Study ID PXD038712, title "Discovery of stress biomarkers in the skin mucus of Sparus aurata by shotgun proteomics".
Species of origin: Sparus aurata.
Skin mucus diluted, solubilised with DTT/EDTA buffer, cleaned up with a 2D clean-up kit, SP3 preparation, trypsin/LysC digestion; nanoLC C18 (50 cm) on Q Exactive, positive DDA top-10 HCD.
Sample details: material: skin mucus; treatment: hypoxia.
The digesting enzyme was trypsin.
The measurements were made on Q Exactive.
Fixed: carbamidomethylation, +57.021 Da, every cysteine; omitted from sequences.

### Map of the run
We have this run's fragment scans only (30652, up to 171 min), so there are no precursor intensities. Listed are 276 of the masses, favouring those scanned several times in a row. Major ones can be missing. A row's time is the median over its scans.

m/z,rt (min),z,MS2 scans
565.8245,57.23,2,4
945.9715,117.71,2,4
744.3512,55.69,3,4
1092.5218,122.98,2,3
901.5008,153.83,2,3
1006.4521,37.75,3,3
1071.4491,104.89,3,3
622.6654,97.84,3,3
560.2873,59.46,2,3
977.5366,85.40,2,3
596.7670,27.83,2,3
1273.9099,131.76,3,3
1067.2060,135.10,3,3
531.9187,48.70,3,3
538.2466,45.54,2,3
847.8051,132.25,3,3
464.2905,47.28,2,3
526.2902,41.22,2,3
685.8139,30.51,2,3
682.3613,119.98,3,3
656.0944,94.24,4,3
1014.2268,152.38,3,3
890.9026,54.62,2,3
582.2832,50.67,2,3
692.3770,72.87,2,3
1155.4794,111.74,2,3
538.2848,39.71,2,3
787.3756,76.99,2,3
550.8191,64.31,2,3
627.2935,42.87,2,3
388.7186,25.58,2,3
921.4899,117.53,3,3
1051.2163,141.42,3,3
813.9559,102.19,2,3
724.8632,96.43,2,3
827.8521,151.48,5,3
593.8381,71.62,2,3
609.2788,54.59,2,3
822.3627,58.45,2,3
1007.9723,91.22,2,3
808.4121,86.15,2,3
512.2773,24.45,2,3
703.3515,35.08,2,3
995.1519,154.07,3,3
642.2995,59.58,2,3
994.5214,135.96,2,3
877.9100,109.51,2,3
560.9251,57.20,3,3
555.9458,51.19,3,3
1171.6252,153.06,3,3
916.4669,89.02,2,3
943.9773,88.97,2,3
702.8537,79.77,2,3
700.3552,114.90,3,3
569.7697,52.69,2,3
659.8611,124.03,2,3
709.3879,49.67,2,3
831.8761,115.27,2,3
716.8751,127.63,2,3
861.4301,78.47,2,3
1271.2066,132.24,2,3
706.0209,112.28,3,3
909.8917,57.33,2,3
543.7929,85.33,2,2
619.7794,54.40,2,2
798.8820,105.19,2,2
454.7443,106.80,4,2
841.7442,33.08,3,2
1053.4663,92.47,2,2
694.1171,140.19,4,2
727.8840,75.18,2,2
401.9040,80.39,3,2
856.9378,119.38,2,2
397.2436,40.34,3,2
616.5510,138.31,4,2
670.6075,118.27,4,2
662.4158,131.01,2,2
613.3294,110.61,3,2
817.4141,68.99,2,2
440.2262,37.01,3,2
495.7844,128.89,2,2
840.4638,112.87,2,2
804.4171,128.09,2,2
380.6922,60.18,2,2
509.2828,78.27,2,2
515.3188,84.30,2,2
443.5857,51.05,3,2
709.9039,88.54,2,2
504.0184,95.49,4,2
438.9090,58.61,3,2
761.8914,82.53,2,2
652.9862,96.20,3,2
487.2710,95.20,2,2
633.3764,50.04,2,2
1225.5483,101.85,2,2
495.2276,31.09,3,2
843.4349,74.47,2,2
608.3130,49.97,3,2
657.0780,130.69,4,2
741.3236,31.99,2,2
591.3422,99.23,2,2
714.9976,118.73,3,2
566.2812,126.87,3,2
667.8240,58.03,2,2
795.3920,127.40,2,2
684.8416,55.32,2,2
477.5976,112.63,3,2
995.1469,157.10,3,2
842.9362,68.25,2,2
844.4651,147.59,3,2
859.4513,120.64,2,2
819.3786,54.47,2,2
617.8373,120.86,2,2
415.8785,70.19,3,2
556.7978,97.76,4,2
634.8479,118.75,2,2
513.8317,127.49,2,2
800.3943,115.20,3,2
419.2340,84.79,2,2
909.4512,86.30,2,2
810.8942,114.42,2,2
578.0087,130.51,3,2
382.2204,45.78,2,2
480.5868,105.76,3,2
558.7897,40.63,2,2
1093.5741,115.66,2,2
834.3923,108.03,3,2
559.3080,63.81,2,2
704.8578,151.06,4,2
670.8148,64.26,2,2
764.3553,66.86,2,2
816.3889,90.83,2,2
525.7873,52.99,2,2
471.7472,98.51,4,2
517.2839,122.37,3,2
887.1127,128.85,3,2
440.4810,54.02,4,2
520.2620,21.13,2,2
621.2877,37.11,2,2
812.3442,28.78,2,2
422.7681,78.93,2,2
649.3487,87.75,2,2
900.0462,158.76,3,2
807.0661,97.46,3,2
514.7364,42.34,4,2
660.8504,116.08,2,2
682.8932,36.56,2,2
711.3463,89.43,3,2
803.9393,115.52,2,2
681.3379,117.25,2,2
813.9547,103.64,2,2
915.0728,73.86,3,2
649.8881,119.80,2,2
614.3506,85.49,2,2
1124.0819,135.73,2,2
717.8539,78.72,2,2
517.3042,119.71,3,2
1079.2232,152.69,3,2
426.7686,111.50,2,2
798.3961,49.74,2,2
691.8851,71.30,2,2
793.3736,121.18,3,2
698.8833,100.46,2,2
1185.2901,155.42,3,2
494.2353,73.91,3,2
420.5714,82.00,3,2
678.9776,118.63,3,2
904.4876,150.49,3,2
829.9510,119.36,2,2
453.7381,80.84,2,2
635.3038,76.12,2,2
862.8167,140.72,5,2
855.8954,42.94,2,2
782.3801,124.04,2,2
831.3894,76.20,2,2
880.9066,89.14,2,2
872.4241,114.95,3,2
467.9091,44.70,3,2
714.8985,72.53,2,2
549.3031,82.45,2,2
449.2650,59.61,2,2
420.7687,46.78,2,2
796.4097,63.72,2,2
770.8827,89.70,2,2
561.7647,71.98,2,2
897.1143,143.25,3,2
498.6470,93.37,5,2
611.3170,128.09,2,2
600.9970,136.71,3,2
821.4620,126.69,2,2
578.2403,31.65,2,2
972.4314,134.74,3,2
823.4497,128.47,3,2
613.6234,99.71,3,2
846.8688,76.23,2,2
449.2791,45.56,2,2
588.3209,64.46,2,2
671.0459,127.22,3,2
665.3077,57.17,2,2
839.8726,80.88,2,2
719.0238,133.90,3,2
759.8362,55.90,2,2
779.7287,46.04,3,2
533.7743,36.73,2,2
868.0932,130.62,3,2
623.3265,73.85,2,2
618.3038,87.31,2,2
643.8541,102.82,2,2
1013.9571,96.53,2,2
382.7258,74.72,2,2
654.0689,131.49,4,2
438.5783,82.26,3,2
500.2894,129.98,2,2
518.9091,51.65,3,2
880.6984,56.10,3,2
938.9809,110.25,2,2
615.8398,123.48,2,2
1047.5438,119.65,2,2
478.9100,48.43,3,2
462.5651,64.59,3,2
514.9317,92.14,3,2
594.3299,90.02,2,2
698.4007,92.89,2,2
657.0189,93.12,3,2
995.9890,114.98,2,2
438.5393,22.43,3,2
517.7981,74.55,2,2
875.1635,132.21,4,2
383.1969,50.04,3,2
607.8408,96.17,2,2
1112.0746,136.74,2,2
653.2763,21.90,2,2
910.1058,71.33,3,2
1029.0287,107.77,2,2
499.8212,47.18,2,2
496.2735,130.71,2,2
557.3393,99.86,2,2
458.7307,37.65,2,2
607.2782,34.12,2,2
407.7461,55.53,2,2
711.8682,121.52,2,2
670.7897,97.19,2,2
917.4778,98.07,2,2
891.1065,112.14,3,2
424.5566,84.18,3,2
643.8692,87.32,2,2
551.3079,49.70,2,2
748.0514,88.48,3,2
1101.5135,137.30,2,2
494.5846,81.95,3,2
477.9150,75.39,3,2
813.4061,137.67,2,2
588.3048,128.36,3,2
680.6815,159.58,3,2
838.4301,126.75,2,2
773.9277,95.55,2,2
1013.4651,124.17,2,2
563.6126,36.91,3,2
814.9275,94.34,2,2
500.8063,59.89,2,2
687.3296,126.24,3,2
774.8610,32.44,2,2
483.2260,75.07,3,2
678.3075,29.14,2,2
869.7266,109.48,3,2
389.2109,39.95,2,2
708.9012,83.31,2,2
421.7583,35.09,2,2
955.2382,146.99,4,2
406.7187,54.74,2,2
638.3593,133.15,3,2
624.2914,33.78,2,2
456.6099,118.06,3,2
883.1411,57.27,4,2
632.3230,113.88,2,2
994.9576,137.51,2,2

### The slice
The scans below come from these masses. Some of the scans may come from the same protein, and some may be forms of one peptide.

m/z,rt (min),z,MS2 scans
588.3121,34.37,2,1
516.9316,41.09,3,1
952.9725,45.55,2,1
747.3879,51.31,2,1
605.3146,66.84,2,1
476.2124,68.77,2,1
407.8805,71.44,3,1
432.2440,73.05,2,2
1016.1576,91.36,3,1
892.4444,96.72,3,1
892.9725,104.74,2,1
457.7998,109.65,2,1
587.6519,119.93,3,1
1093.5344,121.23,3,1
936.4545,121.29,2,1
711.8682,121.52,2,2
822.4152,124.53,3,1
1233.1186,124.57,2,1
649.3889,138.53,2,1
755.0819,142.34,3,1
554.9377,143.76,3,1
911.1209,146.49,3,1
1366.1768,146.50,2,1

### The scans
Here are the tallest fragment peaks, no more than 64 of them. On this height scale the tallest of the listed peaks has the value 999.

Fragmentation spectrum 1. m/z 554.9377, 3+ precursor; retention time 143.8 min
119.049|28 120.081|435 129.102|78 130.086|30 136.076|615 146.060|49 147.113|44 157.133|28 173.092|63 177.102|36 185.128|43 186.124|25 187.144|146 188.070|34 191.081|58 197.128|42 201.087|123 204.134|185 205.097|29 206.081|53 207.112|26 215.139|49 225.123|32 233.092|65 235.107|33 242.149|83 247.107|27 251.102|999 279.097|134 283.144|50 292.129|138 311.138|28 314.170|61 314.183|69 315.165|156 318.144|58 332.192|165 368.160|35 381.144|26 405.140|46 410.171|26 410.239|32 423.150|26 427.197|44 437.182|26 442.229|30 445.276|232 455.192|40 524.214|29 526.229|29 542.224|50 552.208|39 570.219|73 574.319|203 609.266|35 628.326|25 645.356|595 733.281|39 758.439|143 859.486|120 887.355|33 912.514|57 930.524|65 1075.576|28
Rank 1: DYSGFYATIAELQGK (prob. 0.99)
Marked peaks: 251.10 a2, 136.08 Imm-Y, 645.36 y6, 120.08 Imm-F, 445.28 y4, 574.32 y5, 204.13 y2, 332.19 y3, 315.17 y3-NH3, 187.14 internal TI-CO, 758.44 y7, 292.13 internal SGF, 279.10 b2, 201.09 internal AE, 859.49 y8, 242.15 internal LQ, 129.10 y1-H2O, 570.22 b5, 314.18 y3-H2O, 930.52 y9, 173.09 internal AT, 314.17 internal IAE, 912.51 y9-H2O, 283.14 internal FY-CO, 542.22 a5, 215.14 internal TI, 405.14 b4-H2O, 147.11 y1, 185.13 internal IA, 197.13 internal TI-H2O, 455.19 internal YSGF, 733.28 b6, 552.21 b5-H2O, 177.10 internal GF-CO, 368.16 internal GFY, 887.36 b8-H2O, 235.11 internal YA, 130.09 y1-NH3, 442.23 internal AELQ, 205.10 internal GF, 311.14 internal FY, 1075.58 y10-H2O, 157.13 internal IA-CO, 207.11 internal YA-CO, 423.15 b4, 628.33 y6-NH3, 186.12 y2-H2O

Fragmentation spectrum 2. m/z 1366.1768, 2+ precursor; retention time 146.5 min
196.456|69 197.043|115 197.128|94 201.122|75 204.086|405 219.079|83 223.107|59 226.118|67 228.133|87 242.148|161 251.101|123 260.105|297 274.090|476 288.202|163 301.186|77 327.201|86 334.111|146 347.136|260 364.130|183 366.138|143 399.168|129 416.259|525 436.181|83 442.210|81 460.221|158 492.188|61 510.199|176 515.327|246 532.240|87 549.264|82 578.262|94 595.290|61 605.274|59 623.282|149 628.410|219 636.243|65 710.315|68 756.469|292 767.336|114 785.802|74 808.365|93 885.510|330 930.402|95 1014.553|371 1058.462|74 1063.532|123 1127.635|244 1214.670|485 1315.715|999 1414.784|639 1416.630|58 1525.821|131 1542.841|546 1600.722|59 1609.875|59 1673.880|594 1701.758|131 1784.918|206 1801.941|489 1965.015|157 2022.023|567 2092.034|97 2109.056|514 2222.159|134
Rank 1: YSMQLSGYQMQVTSLEEQLVQLR (prob. 0.99)
Marked peaks: 1315.72 y11, 1414.78 y12, 1673.88 y14, 2022.02 y17, 1542.84 y13, 416.26 y3, 2109.06 y18, 1801.94 y15, 1214.67 y10, 1014.55 y8, 885.51 y7, 260.11 internal MQ, 756.47 y6, 347.14 internal SMQ, 515.33 y4, 1127.64 y9, 628.41 y5, 1784.92 y15-NH3, 364.13 b3-H2O, 510.20 b4, 288.20 y2, 242.15 internal QL, 460.22 internal SMQL, 1965.02 y16, 623.28 b5, 1525.82 y13-NH3, 251.10 b2, 767.34 b7, 2092.03 y18-NH3, 930.40 b8, 228.13 internal QV, 219.08 internal SM, 436.18 internal SGYQ, 201.12 internal LS, 1058.46 b9, 710.32 b6, 595.29 a5, 492.19 b4-H2O, 223.11 a2, 605.27 b5-H2O, 1416.63 b12

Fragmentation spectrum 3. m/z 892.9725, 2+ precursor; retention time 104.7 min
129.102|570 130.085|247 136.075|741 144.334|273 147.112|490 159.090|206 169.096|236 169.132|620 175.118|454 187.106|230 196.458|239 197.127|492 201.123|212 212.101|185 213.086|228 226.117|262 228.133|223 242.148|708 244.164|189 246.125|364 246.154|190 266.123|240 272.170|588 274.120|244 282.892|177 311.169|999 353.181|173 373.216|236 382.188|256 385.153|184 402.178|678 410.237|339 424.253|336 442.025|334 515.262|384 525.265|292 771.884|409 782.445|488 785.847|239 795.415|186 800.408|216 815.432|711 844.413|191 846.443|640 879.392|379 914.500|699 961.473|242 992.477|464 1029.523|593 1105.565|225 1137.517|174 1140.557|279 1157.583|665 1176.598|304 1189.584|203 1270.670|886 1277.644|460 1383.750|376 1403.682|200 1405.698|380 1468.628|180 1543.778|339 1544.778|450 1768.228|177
Rank 1: IQCILQDVGSNIATPR (prob. 0.99)
Marked peaks: 1270.67 y12, 815.43 y8, 242.15 b2, 914.50 y9, 402.18 b3, 1157.58 y11, 1029.52 y10, 272.17 y2, 175.12 y1, 1544.78 y14 13C, 515.26 b4, 1383.75 y13, 1543.78 y14, 1140.56 y11-NH3, 373.22 y3, 385.15 b3-NH3

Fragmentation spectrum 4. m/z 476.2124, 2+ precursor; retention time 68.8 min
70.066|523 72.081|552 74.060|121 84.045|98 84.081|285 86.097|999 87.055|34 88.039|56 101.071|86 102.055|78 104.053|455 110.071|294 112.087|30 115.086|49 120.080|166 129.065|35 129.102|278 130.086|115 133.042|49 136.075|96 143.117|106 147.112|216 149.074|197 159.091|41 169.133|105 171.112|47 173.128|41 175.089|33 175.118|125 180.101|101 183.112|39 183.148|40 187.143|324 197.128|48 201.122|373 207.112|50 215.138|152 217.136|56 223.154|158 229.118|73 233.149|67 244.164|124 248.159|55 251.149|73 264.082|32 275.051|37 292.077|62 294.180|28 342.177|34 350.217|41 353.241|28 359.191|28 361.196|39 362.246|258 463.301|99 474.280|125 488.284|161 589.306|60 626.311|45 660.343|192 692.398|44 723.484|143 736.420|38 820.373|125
Rank 1: MCADLWR (prob. 0.99)
Marked peaks: 86.10 Imm-L/I, 104.05 Imm-M, 660.34 y5, 474.28 y3, 175.12 y1, 820.37 y6, 292.08 b2, 589.31 y4, 88.04 Imm-D, 133.04 Imm-C(cam), 159.09 Imm-W, 361.20 y2, 264.08 a2, 112.09 Imm-R-NH3

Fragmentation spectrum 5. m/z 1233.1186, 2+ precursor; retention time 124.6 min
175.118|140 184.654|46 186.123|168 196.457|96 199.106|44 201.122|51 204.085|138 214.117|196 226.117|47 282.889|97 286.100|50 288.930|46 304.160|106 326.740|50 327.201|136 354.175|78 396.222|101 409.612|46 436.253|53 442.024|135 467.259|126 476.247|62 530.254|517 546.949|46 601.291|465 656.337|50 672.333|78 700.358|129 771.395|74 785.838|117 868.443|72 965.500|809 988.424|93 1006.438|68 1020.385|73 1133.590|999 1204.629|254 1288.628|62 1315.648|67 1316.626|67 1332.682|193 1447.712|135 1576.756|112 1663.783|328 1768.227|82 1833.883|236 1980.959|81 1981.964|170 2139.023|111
Rank 1: NVISAFGLSEDQAPAPPAVAPEER (prob. 0.99)
Marked peaks: 1133.59 y11, 965.50 y9, 530.25 y4, 601.29 y5, 1663.78 y16, 1204.63 y12, 1833.88 y18, 214.12 b2, 1332.68 y13, 1981.96 y19 13C, 186.12 a2, 175.12 y1, 327.20 b3, 1447.71 y14, 700.36 y6, 467.26 b5-H2O, 1576.76 y15, 2139.02 y21, 304.16 y2, 396.22 b4-H2O, 1980.96 y19, 672.33 b7-NH3, 771.40 y7, 868.44 y8, 1315.65 y13-NH3, 436.25 internal PPAVA, 201.12 internal IS

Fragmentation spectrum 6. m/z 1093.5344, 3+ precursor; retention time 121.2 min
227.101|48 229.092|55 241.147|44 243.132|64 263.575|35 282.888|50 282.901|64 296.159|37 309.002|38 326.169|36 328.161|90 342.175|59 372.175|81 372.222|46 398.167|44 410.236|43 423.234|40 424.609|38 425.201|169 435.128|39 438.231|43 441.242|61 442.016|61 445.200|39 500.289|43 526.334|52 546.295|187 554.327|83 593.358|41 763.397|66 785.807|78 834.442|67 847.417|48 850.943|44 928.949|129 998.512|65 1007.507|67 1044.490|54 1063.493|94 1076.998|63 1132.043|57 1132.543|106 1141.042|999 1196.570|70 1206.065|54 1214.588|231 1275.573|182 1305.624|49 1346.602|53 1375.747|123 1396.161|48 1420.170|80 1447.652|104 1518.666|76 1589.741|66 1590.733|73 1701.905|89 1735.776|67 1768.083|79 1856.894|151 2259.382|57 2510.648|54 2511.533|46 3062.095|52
Rank 1: VNNLLDSLEPPTEPGLAATAPDSESVDGREGK (prob. 0.90)
Marked peaks: 1141.04 y23^2, 546.30 y5, 1275.57 y12, 425.20 internal EPPT, 1856.89 y19, 928.95 y19^2, 1132.54 y23-NH3^2, 1447.65 y14, 1063.49 y10, 328.16 b3, 554.33 b5, 1590.73 y16 13C, 1196.57 y24-H2O^2, 1589.74 y16, 998.51 b9, 243.13 internal LE, 441.24 b4, 342.18 internal NNL, 1132.04 y23-H2O^2, 229.09 internal NN, 1346.60 y13, 526.33 a5, 1305.62 y26^2, 227.10 internal EP, 847.42 y8, 410.24 internal PGLAA, 423.23 b4-H2O, 296.16 internal PPT

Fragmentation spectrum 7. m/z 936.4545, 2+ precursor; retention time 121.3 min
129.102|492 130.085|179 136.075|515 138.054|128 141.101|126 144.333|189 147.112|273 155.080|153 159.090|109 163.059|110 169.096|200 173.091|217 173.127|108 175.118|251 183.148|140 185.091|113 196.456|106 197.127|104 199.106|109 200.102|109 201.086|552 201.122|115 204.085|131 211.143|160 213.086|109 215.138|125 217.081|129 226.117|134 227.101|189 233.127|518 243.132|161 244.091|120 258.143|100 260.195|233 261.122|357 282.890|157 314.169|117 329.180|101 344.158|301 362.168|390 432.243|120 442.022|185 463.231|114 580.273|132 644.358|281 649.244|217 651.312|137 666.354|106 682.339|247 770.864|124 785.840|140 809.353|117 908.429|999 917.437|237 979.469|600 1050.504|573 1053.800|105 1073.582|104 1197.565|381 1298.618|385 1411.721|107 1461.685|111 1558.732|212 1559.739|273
Rank 1: AELPYTFAAPESYGDLK (prob. 0.99)
Marked peaks: 908.43 y8, 979.47 y9, 1050.50 y10, 201.09 b2, 233.13 internal PY-CO, 136.08 Imm-Y, 129.10 y1-H2O, 362.17 internal PYT, 1298.62 y12, 1197.57 y11, 261.12 internal PY, 344.16 internal PYT-H2O, 147.11 y1, 1559.74 y14 13C, 682.34 y6, 260.20 y2, 649.24 internal PESYGD, 173.09 a2, 1558.73 y14, 169.10 internal AP, 227.10 internal PE, 130.09 y1-NH3, 243.13 internal EL, 211.14 internal LP, 183.15 internal LP-CO, 651.31 internal PYTFAA, 580.27 internal PYTFA, 217.08 internal ES, 141.10 internal AP-CO, 215.14 internal EL-CO, 770.86 y14-H2O^2, 432.24 y4, 314.17 b3, 1461.69 y13, 199.11 internal PE-CO

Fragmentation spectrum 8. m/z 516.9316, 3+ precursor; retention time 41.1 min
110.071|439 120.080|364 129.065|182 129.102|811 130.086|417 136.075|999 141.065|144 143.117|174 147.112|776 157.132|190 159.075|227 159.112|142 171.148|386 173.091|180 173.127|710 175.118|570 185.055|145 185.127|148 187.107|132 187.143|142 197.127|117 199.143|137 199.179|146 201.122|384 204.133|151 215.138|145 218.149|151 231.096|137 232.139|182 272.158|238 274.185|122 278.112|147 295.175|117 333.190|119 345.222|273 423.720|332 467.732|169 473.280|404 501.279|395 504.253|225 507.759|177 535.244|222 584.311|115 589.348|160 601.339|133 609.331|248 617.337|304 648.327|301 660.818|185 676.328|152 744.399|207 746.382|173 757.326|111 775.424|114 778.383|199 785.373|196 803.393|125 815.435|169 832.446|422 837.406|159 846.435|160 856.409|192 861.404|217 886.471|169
Rank 1: FREALEDSQQAVR (prob. 0.99)
Marked peaks: 175.12 y1, 473.28 y4, 120.08 Imm-F, 617.34 b5, 345.22 y3, 504.25 b4, 861.40 b7, 746.38 b6, 601.34 y5, 803.39 y7, 274.19 y2, 584.31 y5-NH3

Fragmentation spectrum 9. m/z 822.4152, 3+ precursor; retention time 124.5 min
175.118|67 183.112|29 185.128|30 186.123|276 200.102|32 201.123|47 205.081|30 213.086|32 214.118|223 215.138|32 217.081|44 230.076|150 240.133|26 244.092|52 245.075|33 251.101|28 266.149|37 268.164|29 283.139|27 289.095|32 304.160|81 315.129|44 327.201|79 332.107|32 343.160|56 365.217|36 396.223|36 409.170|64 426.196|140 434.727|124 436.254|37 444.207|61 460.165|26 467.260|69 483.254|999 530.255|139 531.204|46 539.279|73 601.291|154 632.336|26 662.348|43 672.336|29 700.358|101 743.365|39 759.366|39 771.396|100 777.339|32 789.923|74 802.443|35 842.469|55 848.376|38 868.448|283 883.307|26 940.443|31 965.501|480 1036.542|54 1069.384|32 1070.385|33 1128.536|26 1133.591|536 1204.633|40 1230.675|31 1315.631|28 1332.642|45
Same neutral mass as scan 5, at another charge and at about the same time. The peaks in common include scan 5's y4, y5, y6, y7, y8, y9, y11 and y12.
Rank 1: NVISAFGLSEDQAPAPPAVAPEER (prob. 0.99)
Marked peaks: 483.25 y9^2, 1133.59 y11, 965.50 y9, 868.45 y8, 186.12 a2, 214.12 b2, 601.29 y5, 530.26 y4, 434.73 y8^2, 700.36 y6, 771.40 y7, 304.16 y2, 327.20 b3, 467.26 b5-H2O, 175.12 y1, 1036.54 y10, 244.09 internal DQ, 201.12 internal IS, 1332.64 b13, 315.13 internal DQA, 217.08 internal SE, 1204.63 y12, 436.25 internal PPAVA, 266.15 internal PAP, 365.22 internal PPAV, 396.22 b4-H2O, 802.44 b8, 245.08 internal ED, 200.10 internal QA, 332.11 internal SED, 268.16 internal PAV, 672.34 b7-NH3, 183.11 internal IS-H2O, 240.13 internal APA, 460.17 internal SEDQ, 632.34 b6

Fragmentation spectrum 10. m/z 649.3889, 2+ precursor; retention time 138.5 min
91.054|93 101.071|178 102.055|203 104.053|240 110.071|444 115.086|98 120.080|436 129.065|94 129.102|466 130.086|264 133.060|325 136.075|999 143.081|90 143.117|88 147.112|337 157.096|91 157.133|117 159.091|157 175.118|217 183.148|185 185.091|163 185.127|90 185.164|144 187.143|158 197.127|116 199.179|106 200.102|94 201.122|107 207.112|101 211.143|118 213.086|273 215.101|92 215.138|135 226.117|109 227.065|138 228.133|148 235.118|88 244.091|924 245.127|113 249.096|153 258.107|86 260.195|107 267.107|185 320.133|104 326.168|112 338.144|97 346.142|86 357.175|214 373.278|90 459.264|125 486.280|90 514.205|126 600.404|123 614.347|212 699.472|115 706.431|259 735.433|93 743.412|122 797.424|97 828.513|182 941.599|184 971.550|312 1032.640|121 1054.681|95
Rank 1: DQILEVGAVLLK (prob. 0.99)
Marked peaks: 244.09 b2, 129.10 y1-H2O, 147.11 y1, 130.09 y1-NH3, 357.18 b3, 102.06 Imm-E, 941.60 y9, 828.51 y8, 101.07 Imm-Q, 228.13 internal VGA, 227.07 b2-NH3, 600.40 y6, 699.47 y7, 260.20 y2, 1054.68 y10, 373.28 y3

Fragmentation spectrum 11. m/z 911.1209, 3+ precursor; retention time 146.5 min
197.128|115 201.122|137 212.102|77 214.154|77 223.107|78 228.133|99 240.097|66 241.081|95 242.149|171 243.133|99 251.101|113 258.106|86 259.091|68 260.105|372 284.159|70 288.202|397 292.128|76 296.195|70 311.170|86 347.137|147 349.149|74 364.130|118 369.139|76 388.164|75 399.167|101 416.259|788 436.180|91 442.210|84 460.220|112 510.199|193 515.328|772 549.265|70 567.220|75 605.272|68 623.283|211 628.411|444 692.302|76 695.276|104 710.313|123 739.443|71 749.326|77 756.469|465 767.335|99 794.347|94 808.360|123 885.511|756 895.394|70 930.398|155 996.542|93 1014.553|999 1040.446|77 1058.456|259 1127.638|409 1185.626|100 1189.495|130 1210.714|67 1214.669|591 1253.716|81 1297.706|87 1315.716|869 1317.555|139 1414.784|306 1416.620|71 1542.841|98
The same neutral mass as scan 2, at another charge and at about the same time. The peaks in common include that scan's y6, y7, y8, y9, y10, y11, y12 and y13.
Rank 1: YSMQLSGYQMQVTSLEEQLVQLR (prob. 0.99)
Marked peaks: 1014.55 y8, 1315.72 y11, 416.26 y3, 515.33 y4, 885.51 y7, 1214.67 y10, 756.47 y6, 628.41 y5, 1127.64 y9, 288.20 y2, 260.11 internal MQ, 1414.78 y12, 1058.46 b9, 623.28 b5, 510.20 b4, 242.15 internal QL, 930.40 b8, 347.14 internal SMQ, 1317.56 b11, 201.12 internal LS, 1189.50 b10, 710.31 b6, 364.13 b3-H2O, 251.10 b2, 460.22 internal SMQL, 243.13 internal LE, 228.13 internal QV, 767.34 b7, 1542.84 y13, 241.08 internal EE-H2O, 996.54 y8-H2O, 436.18 internal SGYQ, 1297.71 y11-H2O, 258.11 internal EQ, 223.11 a2, 749.33 b7-H2O, 214.15 internal QL-CO, 1040.45 b9-H2O, 292.13 internal YQ, 692.30 b6-H2O, 388.16 internal QMQ, 349.15 internal GYQ, 739.44 y6-NH3, 1416.62 b12, 259.09 internal EE, 605.27 b5-H2O, 240.10 internal EQ-H2O

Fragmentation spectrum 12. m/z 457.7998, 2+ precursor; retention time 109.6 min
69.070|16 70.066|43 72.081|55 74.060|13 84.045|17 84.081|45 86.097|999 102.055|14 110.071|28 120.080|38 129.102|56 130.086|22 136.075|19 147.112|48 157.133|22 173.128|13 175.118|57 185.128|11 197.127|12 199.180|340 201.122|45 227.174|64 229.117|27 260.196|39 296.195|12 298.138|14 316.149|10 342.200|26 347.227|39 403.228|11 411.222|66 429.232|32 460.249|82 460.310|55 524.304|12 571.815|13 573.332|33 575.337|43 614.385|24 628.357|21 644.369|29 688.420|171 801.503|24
Rank 1: LILDLSIK (prob. 0.98)
Marked peaks: 86.10 Imm-L/I, 199.18 a2, 688.42 y6, 227.17 b2, 129.10 y1-H2O, 460.31 y4, 147.11 y1, 201.12 internal LS, 84.08 Imm-K-NH3, 575.34 y5, 347.23 y3, 260.20 y2, 429.23 internal LDLS, 229.12 internal LD, 342.20 internal ILD, 801.50 y7, 130.09 y1-NH3, 298.14 internal DLS-H2O, 173.13 internal LS-CO, 316.15 internal DLS
Probably mixed in: KLSTIALALGVER (3+, m/z 457.62): 175.12 y1, 403.23 y3, 460.25 y4, 573.33 y5, 614.39 b6, 644.37 y6

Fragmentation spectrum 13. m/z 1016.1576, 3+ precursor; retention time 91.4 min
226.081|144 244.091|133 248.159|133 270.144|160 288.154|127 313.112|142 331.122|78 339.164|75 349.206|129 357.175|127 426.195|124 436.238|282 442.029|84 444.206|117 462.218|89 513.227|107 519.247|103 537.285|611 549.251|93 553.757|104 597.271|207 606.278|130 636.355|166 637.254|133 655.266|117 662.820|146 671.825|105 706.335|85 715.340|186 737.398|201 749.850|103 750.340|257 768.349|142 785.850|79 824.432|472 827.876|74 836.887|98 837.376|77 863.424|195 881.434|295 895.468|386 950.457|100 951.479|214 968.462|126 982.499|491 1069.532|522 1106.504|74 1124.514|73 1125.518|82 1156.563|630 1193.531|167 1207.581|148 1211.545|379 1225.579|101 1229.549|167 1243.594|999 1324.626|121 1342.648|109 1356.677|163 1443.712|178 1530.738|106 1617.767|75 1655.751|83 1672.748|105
Rank 1: LLDGE(-h2o)GGGSISSSSLSSSSLSSSSASTVTSTTK (prob. 0.50); LLD(-h2o)GEGGGSISSSSLSSSSLSSSSASTVTSTTK (prob. 0.20); LLDGEGGGS(-h2o)ISSSSLSSSSLSSSSASTVTSTTK (prob. 0.10); anything else (prob. 0.20)
Too few site-determining ions to place the modification firmly.
Marked peaks (first sequence): 1243.59 y13, 1156.56 y12, 537.29 y5, 1069.53 y11, 982.50 y10, 824.43 y8, 895.47 y9, 1211.55 b14-H2O, 881.43 b10, 436.24 y4, 750.34 b9-H2O, 737.40 y7, 863.42 b10-H2O, 1443.71 y15, 1229.55 b14, 636.36 y6, 1356.68 y14, 270.14 internal SIS-H2O, 226.08 internal GE(-h2o)G, 768.35 b9, 248.16 y2, 349.21 y3, 288.15 internal SIS, 968.46 b11, 1324.63 y29^2, 1342.65 b15, 1530.74 y16, 1672.75 b19-H2O, 1225.58 y13-H2O, 950.46 b11-H2O, 1125.52 b13-H2O 13C, 1617.77 y17, 1124.51 b13-H2O

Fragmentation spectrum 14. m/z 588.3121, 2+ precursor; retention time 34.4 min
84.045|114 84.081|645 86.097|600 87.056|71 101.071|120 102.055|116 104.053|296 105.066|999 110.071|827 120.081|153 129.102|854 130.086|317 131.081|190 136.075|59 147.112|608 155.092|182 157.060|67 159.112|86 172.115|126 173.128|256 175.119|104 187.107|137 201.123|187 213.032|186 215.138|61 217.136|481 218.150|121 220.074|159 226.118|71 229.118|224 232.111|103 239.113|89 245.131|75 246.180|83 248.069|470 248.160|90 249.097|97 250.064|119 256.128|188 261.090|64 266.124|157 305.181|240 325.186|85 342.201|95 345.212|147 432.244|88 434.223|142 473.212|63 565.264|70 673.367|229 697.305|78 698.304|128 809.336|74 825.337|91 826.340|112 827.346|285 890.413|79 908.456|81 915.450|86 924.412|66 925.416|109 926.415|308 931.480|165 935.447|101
Rank 1: MINNSALSPTK (prob. 0.90)
Marked peaks: 129.10 y1-H2O, 84.08 Imm-K-NH3, 147.11 y1, 86.10 Imm-L/I, 217.14 a2, 130.09 y1-NH3, 104.05 Imm-M, 931.48 y9, 345.21 y3, 248.16 y2, 432.24 y4, 245.13 b2, 87.06 Imm-N, 473.21 b4

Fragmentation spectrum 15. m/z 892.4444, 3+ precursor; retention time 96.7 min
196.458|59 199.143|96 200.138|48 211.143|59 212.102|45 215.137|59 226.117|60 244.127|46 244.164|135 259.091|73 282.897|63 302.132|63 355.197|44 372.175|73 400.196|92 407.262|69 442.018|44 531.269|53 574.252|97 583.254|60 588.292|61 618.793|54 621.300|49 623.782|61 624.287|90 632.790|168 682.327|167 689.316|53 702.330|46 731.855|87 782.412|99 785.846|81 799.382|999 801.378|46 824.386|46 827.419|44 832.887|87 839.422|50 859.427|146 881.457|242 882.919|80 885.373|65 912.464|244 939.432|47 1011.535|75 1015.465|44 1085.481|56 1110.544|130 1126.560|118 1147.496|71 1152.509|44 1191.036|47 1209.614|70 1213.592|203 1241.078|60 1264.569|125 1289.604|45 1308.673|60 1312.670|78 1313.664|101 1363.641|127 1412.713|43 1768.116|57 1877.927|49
Rank 1: DKPHPDTGDTTVVVSDVLPNGPAMGR (prob. 0.90)
Marked peaks: 799.38 y8, 912.46 y9, 1213.59 y12, 632.79 b12^2, 682.33 b13^2, 1363.64 b13, 1264.57 b12, 1126.56 y11, 1313.66 y13 13C, 574.25 b11-H2O^2, 199.14 internal VV, 400.20 y8^2, 624.29 b12-H2O^2 13C, 832.89 b16^2, 731.86 b14^2, 1312.67 y13, 1011.54 y10, 1147.50 b11-H2O, 302.13 internal VSD, 588.29 y6, 623.78 b12-H2O^2, 226.12 b2-H2O, 583.25 b11^2, 211.14 internal LP, 531.27 y5, 702.33 y7, 244.13 b2, 212.10 internal PN

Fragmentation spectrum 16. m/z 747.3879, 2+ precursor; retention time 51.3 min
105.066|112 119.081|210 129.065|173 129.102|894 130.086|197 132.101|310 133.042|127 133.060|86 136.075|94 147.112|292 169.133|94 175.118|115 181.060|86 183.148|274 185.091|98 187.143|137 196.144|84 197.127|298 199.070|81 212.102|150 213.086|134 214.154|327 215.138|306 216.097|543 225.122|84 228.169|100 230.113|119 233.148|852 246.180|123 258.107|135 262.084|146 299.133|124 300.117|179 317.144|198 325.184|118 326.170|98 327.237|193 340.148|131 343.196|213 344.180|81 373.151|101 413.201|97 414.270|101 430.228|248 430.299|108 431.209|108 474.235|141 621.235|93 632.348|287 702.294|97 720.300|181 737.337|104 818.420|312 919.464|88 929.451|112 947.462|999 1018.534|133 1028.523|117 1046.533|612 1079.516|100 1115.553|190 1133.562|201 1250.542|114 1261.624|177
Rank 1: KVVSSSTEEVSQTL (prob. 0.99)
Marked peaks: 947.46 b9, 233.15 y2, 1046.53 b10, 216.10 internal SQ, 818.42 b8, 132.10 y1, 215.14 y2-H2O, 430.23 y4-H2O, 343.20 y3-H2O, 1133.56 b11, 317.14 internal SQT, 327.24 b3, 1115.55 b11-H2O, 1261.62 b12, 212.10 internal QT-H2O, 474.24 b9^2, 1018.53 a10, 299.13 internal SQT-H2O, 230.11 internal QT, 1028.52 b10-H2O, 929.45 b9-H2O, 431.21 y4-NH3, 414.27 b4, 228.17 b2, 919.46 a9, 344.18 y3-NH3

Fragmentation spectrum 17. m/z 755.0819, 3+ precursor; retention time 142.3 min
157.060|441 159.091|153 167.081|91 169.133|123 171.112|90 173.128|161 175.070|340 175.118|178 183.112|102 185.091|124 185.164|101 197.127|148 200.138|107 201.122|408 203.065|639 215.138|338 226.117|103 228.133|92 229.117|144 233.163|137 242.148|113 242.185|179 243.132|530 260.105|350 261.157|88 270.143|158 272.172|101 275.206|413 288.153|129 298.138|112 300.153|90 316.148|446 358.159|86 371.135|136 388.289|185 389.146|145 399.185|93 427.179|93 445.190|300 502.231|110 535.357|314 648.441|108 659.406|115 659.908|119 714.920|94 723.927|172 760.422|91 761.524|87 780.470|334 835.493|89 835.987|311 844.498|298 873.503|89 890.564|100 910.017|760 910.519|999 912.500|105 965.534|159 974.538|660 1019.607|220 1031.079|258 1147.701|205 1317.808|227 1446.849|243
Rank 1: SDLEMQIEGLKEELIFLKK (prob. 0.99)
Marked peaks: 910.52 y15^2 13C, 910.02 y15^2, 974.54 y16^2, 203.07 b2, 243.13 internal LE, 316.15 b3, 275.21 y2, 201.12 internal DL-CO, 260.11 internal MQ, 175.07 a2, 215.14 internal LE-CO, 780.47 y13^2, 535.36 y4, 835.99 y14-NH3^2, 445.19 b4, 844.50 y14^2, 1031.08 y17^2, 1446.85 y12, 1317.81 y11, 1019.61 y8, 1147.70 y9, 388.29 y3, 242.19 internal LK, 723.93 y12^2, 965.53 y16-H2O^2, 389.15 internal EMQ, 229.12 internal DL, 233.16 internal IF-CO, 371.14 internal EMQ-H2O, 288.15 a3, 659.91 y11^2 13C, 659.41 y11^2, 242.15 internal QI, 298.14 b3-H2O, 502.23 internal LEMQ, 648.44 y5, 890.56 y7, 714.92 y12-H2O^2, 427.18 b4-H2O, 171.11 internal GL, 300.15 internal IEG, 835.49 y14-H2O^2, 261.16 internal IF, 761.52 y6, 358.16 internal DLE

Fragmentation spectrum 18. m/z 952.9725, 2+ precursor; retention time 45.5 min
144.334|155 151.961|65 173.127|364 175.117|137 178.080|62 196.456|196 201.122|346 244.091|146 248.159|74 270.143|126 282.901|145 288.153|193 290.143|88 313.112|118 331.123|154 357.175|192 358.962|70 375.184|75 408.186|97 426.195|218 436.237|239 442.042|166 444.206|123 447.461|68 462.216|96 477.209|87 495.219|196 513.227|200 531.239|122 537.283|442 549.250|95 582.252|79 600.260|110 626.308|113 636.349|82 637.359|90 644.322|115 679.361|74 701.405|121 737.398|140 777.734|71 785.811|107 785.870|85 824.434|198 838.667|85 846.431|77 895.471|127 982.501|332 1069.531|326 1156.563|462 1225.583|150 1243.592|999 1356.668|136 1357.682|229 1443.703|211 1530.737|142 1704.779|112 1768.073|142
Rank 1: SLSSSSLSSSSASTVTSTTK (prob. 0.99)
Marked peaks: 1243.59 y13, 1156.56 y12, 537.28 y5, 173.13 a2, 201.12 b2, 982.50 y10, 1069.53 y11, 436.24 y4, 1443.70 y15, 824.43 y8, 288.15 b3, 357.18 b4-H2O, 1225.58 y13-H2O, 1530.74 y16, 737.40 y7, 1356.67 y14, 895.47 y9, 270.14 b3-H2O, 444.21 b5-H2O, 531.24 b6-H2O, 644.32 b7-H2O, 462.22 b5, 549.25 b6, 636.35 y6, 375.18 b4, 248.16 y2

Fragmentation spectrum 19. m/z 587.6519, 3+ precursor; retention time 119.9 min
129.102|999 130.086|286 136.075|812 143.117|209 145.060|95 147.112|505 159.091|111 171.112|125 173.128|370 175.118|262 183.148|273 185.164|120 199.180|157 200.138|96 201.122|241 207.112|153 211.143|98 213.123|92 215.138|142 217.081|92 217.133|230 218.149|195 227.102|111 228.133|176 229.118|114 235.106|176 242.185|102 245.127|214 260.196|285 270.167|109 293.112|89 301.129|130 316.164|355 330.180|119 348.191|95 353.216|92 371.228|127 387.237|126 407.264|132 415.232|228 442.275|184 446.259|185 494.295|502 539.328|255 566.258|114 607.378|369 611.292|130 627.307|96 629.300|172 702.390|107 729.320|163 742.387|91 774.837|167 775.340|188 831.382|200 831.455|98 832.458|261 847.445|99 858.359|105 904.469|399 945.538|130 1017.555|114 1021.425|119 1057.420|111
Rank 1: ESIPFAVIGSNTVVEAK (prob. 0.90)
Marked peaks: 129.10 y1-H2O, 147.11 y1, 904.47 y9, 130.09 y1-NH3, 201.12 y2-NH3, 218.15 y2, 446.26 y4, 1017.56 y10, 847.45 y8, 200.14 y2-H2O, 627.31 b6-H2O, 217.08 b2

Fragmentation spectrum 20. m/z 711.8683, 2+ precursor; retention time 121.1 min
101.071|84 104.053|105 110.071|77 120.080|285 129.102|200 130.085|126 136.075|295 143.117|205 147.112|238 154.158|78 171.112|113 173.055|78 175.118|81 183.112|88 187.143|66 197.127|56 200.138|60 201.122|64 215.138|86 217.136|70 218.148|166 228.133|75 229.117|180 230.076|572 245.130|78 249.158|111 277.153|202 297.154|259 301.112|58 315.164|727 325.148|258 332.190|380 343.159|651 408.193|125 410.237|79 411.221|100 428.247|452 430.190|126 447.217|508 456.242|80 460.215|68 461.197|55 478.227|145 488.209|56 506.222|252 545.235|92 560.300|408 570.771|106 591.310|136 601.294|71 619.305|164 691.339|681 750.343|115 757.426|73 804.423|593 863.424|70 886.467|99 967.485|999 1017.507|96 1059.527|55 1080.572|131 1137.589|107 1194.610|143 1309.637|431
Rank 1: IN(deam)GGIYLMIDNAK (prob. 0.99)
Marked peaks: 967.49 y8, 315.16 y3-NH3, 691.34 y6, 343.16 b4, 804.42 y7, 230.08 internal DN, 447.22 y4, 428.25 a5, 1309.64 y12, 560.30 y5, 332.19 y3, 136.08 Imm-Y, 325.15 b4-H2O, 147.11 y1, 143.12 internal GI-CO, 277.15 internal IY, 129.10 y1-H2O, 229.12 b2, 218.15 y2, 619.31 b6, 1194.61 y11, 591.31 a6, 1080.57 y9, 430.19 y4-NH3, 130.09 y1-NH3, 408.19 internal YLM, 171.11 internal GI, 249.16 internal IY-CO, 1137.59 y10, 104.05 Imm-M, 456.24 b5, 245.13 internal LM, 173.06 internal N(deam)G, 228.13 internal GGI, 601.29 b6-H2O, 863.42 b8, 217.14 internal LM-CO, 201.12 a2, 200.14 y2-H2O, 301.11 internal DNA

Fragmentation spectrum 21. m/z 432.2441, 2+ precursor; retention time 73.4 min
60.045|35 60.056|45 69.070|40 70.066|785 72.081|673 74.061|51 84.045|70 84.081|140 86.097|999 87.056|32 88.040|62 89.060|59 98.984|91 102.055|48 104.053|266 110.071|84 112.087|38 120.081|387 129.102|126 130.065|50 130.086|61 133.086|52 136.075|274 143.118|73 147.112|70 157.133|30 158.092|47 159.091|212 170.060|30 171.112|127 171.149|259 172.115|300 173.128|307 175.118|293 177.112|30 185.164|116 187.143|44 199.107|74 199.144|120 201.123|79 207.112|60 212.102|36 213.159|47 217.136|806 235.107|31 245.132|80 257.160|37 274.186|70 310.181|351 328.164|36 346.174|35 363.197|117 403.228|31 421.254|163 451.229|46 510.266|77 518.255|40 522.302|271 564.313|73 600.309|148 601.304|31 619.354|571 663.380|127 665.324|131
Rank 1: MLPTFVR (prob. 0.98)
Marked peaks: 86.10 Imm-L/I, 217.14 a2, 70.07 Imm-P, 72.08 Imm-V, 619.35 y5, 120.08 Imm-F, 310.18 y5^2, 175.12 y1, 522.30 y4, 104.05 Imm-M, 421.25 y3, 171.11 internal PT-CO, 245.13 b2, 199.11 internal PT, 274.19 y2, 74.06 Imm-T, 158.09 y1-NH3, 112.09 Imm-R-NH3, 257.16 y2-NH3, 328.16 internal PTF-H2O, 346.17 internal PTF

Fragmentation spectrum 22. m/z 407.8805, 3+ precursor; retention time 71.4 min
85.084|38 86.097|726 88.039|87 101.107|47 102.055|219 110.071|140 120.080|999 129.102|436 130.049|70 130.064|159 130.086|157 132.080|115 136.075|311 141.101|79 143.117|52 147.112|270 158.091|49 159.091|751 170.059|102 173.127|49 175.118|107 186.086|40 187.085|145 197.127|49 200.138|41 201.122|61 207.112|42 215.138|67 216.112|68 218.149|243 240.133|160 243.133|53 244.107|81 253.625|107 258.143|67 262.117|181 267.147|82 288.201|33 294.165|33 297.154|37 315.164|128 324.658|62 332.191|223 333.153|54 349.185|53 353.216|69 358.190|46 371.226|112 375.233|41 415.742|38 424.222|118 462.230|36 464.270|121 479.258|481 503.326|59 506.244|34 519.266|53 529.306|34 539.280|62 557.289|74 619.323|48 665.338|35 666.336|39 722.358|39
Rank 1: KELEGWFNAK (prob. 0.99)
Marked peaks: 120.08 Imm-F, 159.09 Imm-W, 86.10 Imm-L/I, 479.26 y4, 129.10 y1-H2O, 147.11 y1, 218.15 y2, 332.19 y3, 102.06 Imm-E, 262.12 internal FN, 240.13 y4^2, 130.09 y1-NH3, 315.16 y3-NH3, 371.23 b3, 244.11 internal GW, 557.29 b5, 353.22 b3-H2O, 216.11 internal GW-CO, 215.14 internal EL-CO, 258.14 b2, 539.28 b5-H2O, 324.66 y5-NH3^2, 201.12 y2-NH3, 333.15 internal FNA, 243.13 internal EL, 158.09 internal NA-CO, 101.11 a1, 200.14 y2-H2O, 186.09 internal NA, 722.36 y6, 462.23 y4-NH3, 665.34 y5

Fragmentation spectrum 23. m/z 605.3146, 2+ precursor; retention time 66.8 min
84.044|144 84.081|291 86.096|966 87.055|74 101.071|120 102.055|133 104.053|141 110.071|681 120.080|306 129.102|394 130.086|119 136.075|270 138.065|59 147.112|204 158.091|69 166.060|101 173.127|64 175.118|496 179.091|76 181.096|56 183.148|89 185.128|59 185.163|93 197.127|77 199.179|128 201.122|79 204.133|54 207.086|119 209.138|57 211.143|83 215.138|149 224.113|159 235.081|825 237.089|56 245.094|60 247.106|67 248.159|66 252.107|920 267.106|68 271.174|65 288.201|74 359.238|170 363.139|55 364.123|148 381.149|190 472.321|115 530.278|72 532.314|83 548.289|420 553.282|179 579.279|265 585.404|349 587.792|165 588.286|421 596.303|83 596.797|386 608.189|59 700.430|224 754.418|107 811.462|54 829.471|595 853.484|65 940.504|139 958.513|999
Rank 1: NHEEDLLALR (prob. 0.99)
Marked peaks: 958.51 y8, 86.10 Imm-L/I, 252.11 b2, 235.08 b2-NH3, 110.07 Imm-H, 829.47 y7, 175.12 y1, 548.29 y9^2, 596.80 precursor-NH3^2, 585.40 y5, 700.43 y6, 381.15 b3, 359.24 y3, 224.11 a2, 364.12 b3-NH3, 84.04 Imm-E-H2O, 940.50 y8-H2O, 102.06 Imm-E, 472.32 y4, 596.30 precursor-H2O^2, 87.06 a1, 288.20 y2, 158.09 y1-NH3, 267.11 internal HE, 271.17 y2-NH3, 185.13 internal LA, 608.19 b5-NH3, 363.14 b3-H2O, 811.46 y7-H2O

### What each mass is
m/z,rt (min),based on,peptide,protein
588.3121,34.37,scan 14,MINNSALSPTK,BAX
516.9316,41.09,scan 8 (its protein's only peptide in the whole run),FREALEDSQQAVR,DnaJ homolog subfamily C member 7 (A0A671Y4G8) (rests on one peptide)
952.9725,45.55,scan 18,SLSSSSLSSSSASTVTSTTK,"Keratin, type I cytoskeletal 13-like (A0A671WEC4) (or a close relative)"
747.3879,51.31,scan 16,KVVSSSTEEVSQTL,"Keratin, type I cytoskeletal 13-like (A0A671WEC4) (or a close relative)"
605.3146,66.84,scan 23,NHEEDLLALR,"a variant or close relative of Keratin, type I cytoskeletal 13-like (A0A671WEC4)"
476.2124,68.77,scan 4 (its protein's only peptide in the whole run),MCADLWR,GALE (rests on one peptide)
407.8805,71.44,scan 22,KELEGWFNAK,"Keratin, type I cytoskeletal 13-like (A0A671WEC4) (or a close relative)"
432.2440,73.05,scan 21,MLPTFVR,hexokinase (A0A671VZJ5)
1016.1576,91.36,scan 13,LLDGE(-h2o)GGGSISSSSLSSSSLSSSSASTVTSTTK (only a guess),"Keratin, type I cytoskeletal 13-like (A0A671WEC4) (or a close relative), if the peptide is right"
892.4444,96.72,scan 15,DKPHPDTGDTTVVVSDVLPNGPAMGR,tjp3
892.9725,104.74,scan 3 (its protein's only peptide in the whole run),IQCILQDVGSNIATPR,MMAB (rests on one peptide)
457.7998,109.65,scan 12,LILDLSIK,SMS
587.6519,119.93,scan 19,ESIPFAVIGSNTVVEAK,septin4b
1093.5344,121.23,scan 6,VNNLLDSLEPPTEPGLAATAPDSESVDGREGK,TFG
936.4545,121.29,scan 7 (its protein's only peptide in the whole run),AELPYTFAAPESYGDLK,NOP14 (rests on one peptide)
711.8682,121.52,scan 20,IN(deam)GGIYLMIDNAK,"Keratin, type I cytoskeletal 13-like (A0A671WEC4) (or a close relative)"
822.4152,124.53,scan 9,NVISAFGLSEDQAPAPPAVAPEER,TFG
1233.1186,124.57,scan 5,NVISAFGLSEDQAPAPPAVAPEER,TFG
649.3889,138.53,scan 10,DQILEVGAVLLK,BAX
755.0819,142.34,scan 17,SDLEMQIEGLKEELIFLKK,"Keratin, type I cytoskeletal 13-like (A0A671WEC4) (or a close relative)"
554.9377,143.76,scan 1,DYSGFYATIAELQGK,"Keratin, type I cytoskeletal 13-like (A0A671WEC4) (or a close relative)"
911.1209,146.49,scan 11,YSMQLSGYQMQVTSLEEQLVQLR,"a variant or close relative of Keratin, type I cytoskeletal 13-like (A0A671WEC4)"
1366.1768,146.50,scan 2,YSMQLSGYQMQVTSLEEQLVQLR,"a variant or close relative of Keratin, type I cytoskeletal 13-like (A0A671WEC4)"

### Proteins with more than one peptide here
- Scans 1, 2, 11, 16, 17, 18, 20, 22 and 23: 8 peptides of Keratin, type I cytoskeletal 13-like (LOC115575999, A0A671WEC4) or of its close relatives. Scan 13 may belong here too.
- Scans 5, 6 and 9: 2 peptides of Trafficking from ER to golgi regulator (TFG, A0A671V126). These scans cover residues 116-147 and 181-204 of its 418 residues.
- Scans 10 and 14: 2 peptides of Apoptosis regulator BAX (BAX, A0A0B4KJW4). These scans cover residues 15-26 and 81-91 of its 192 residues.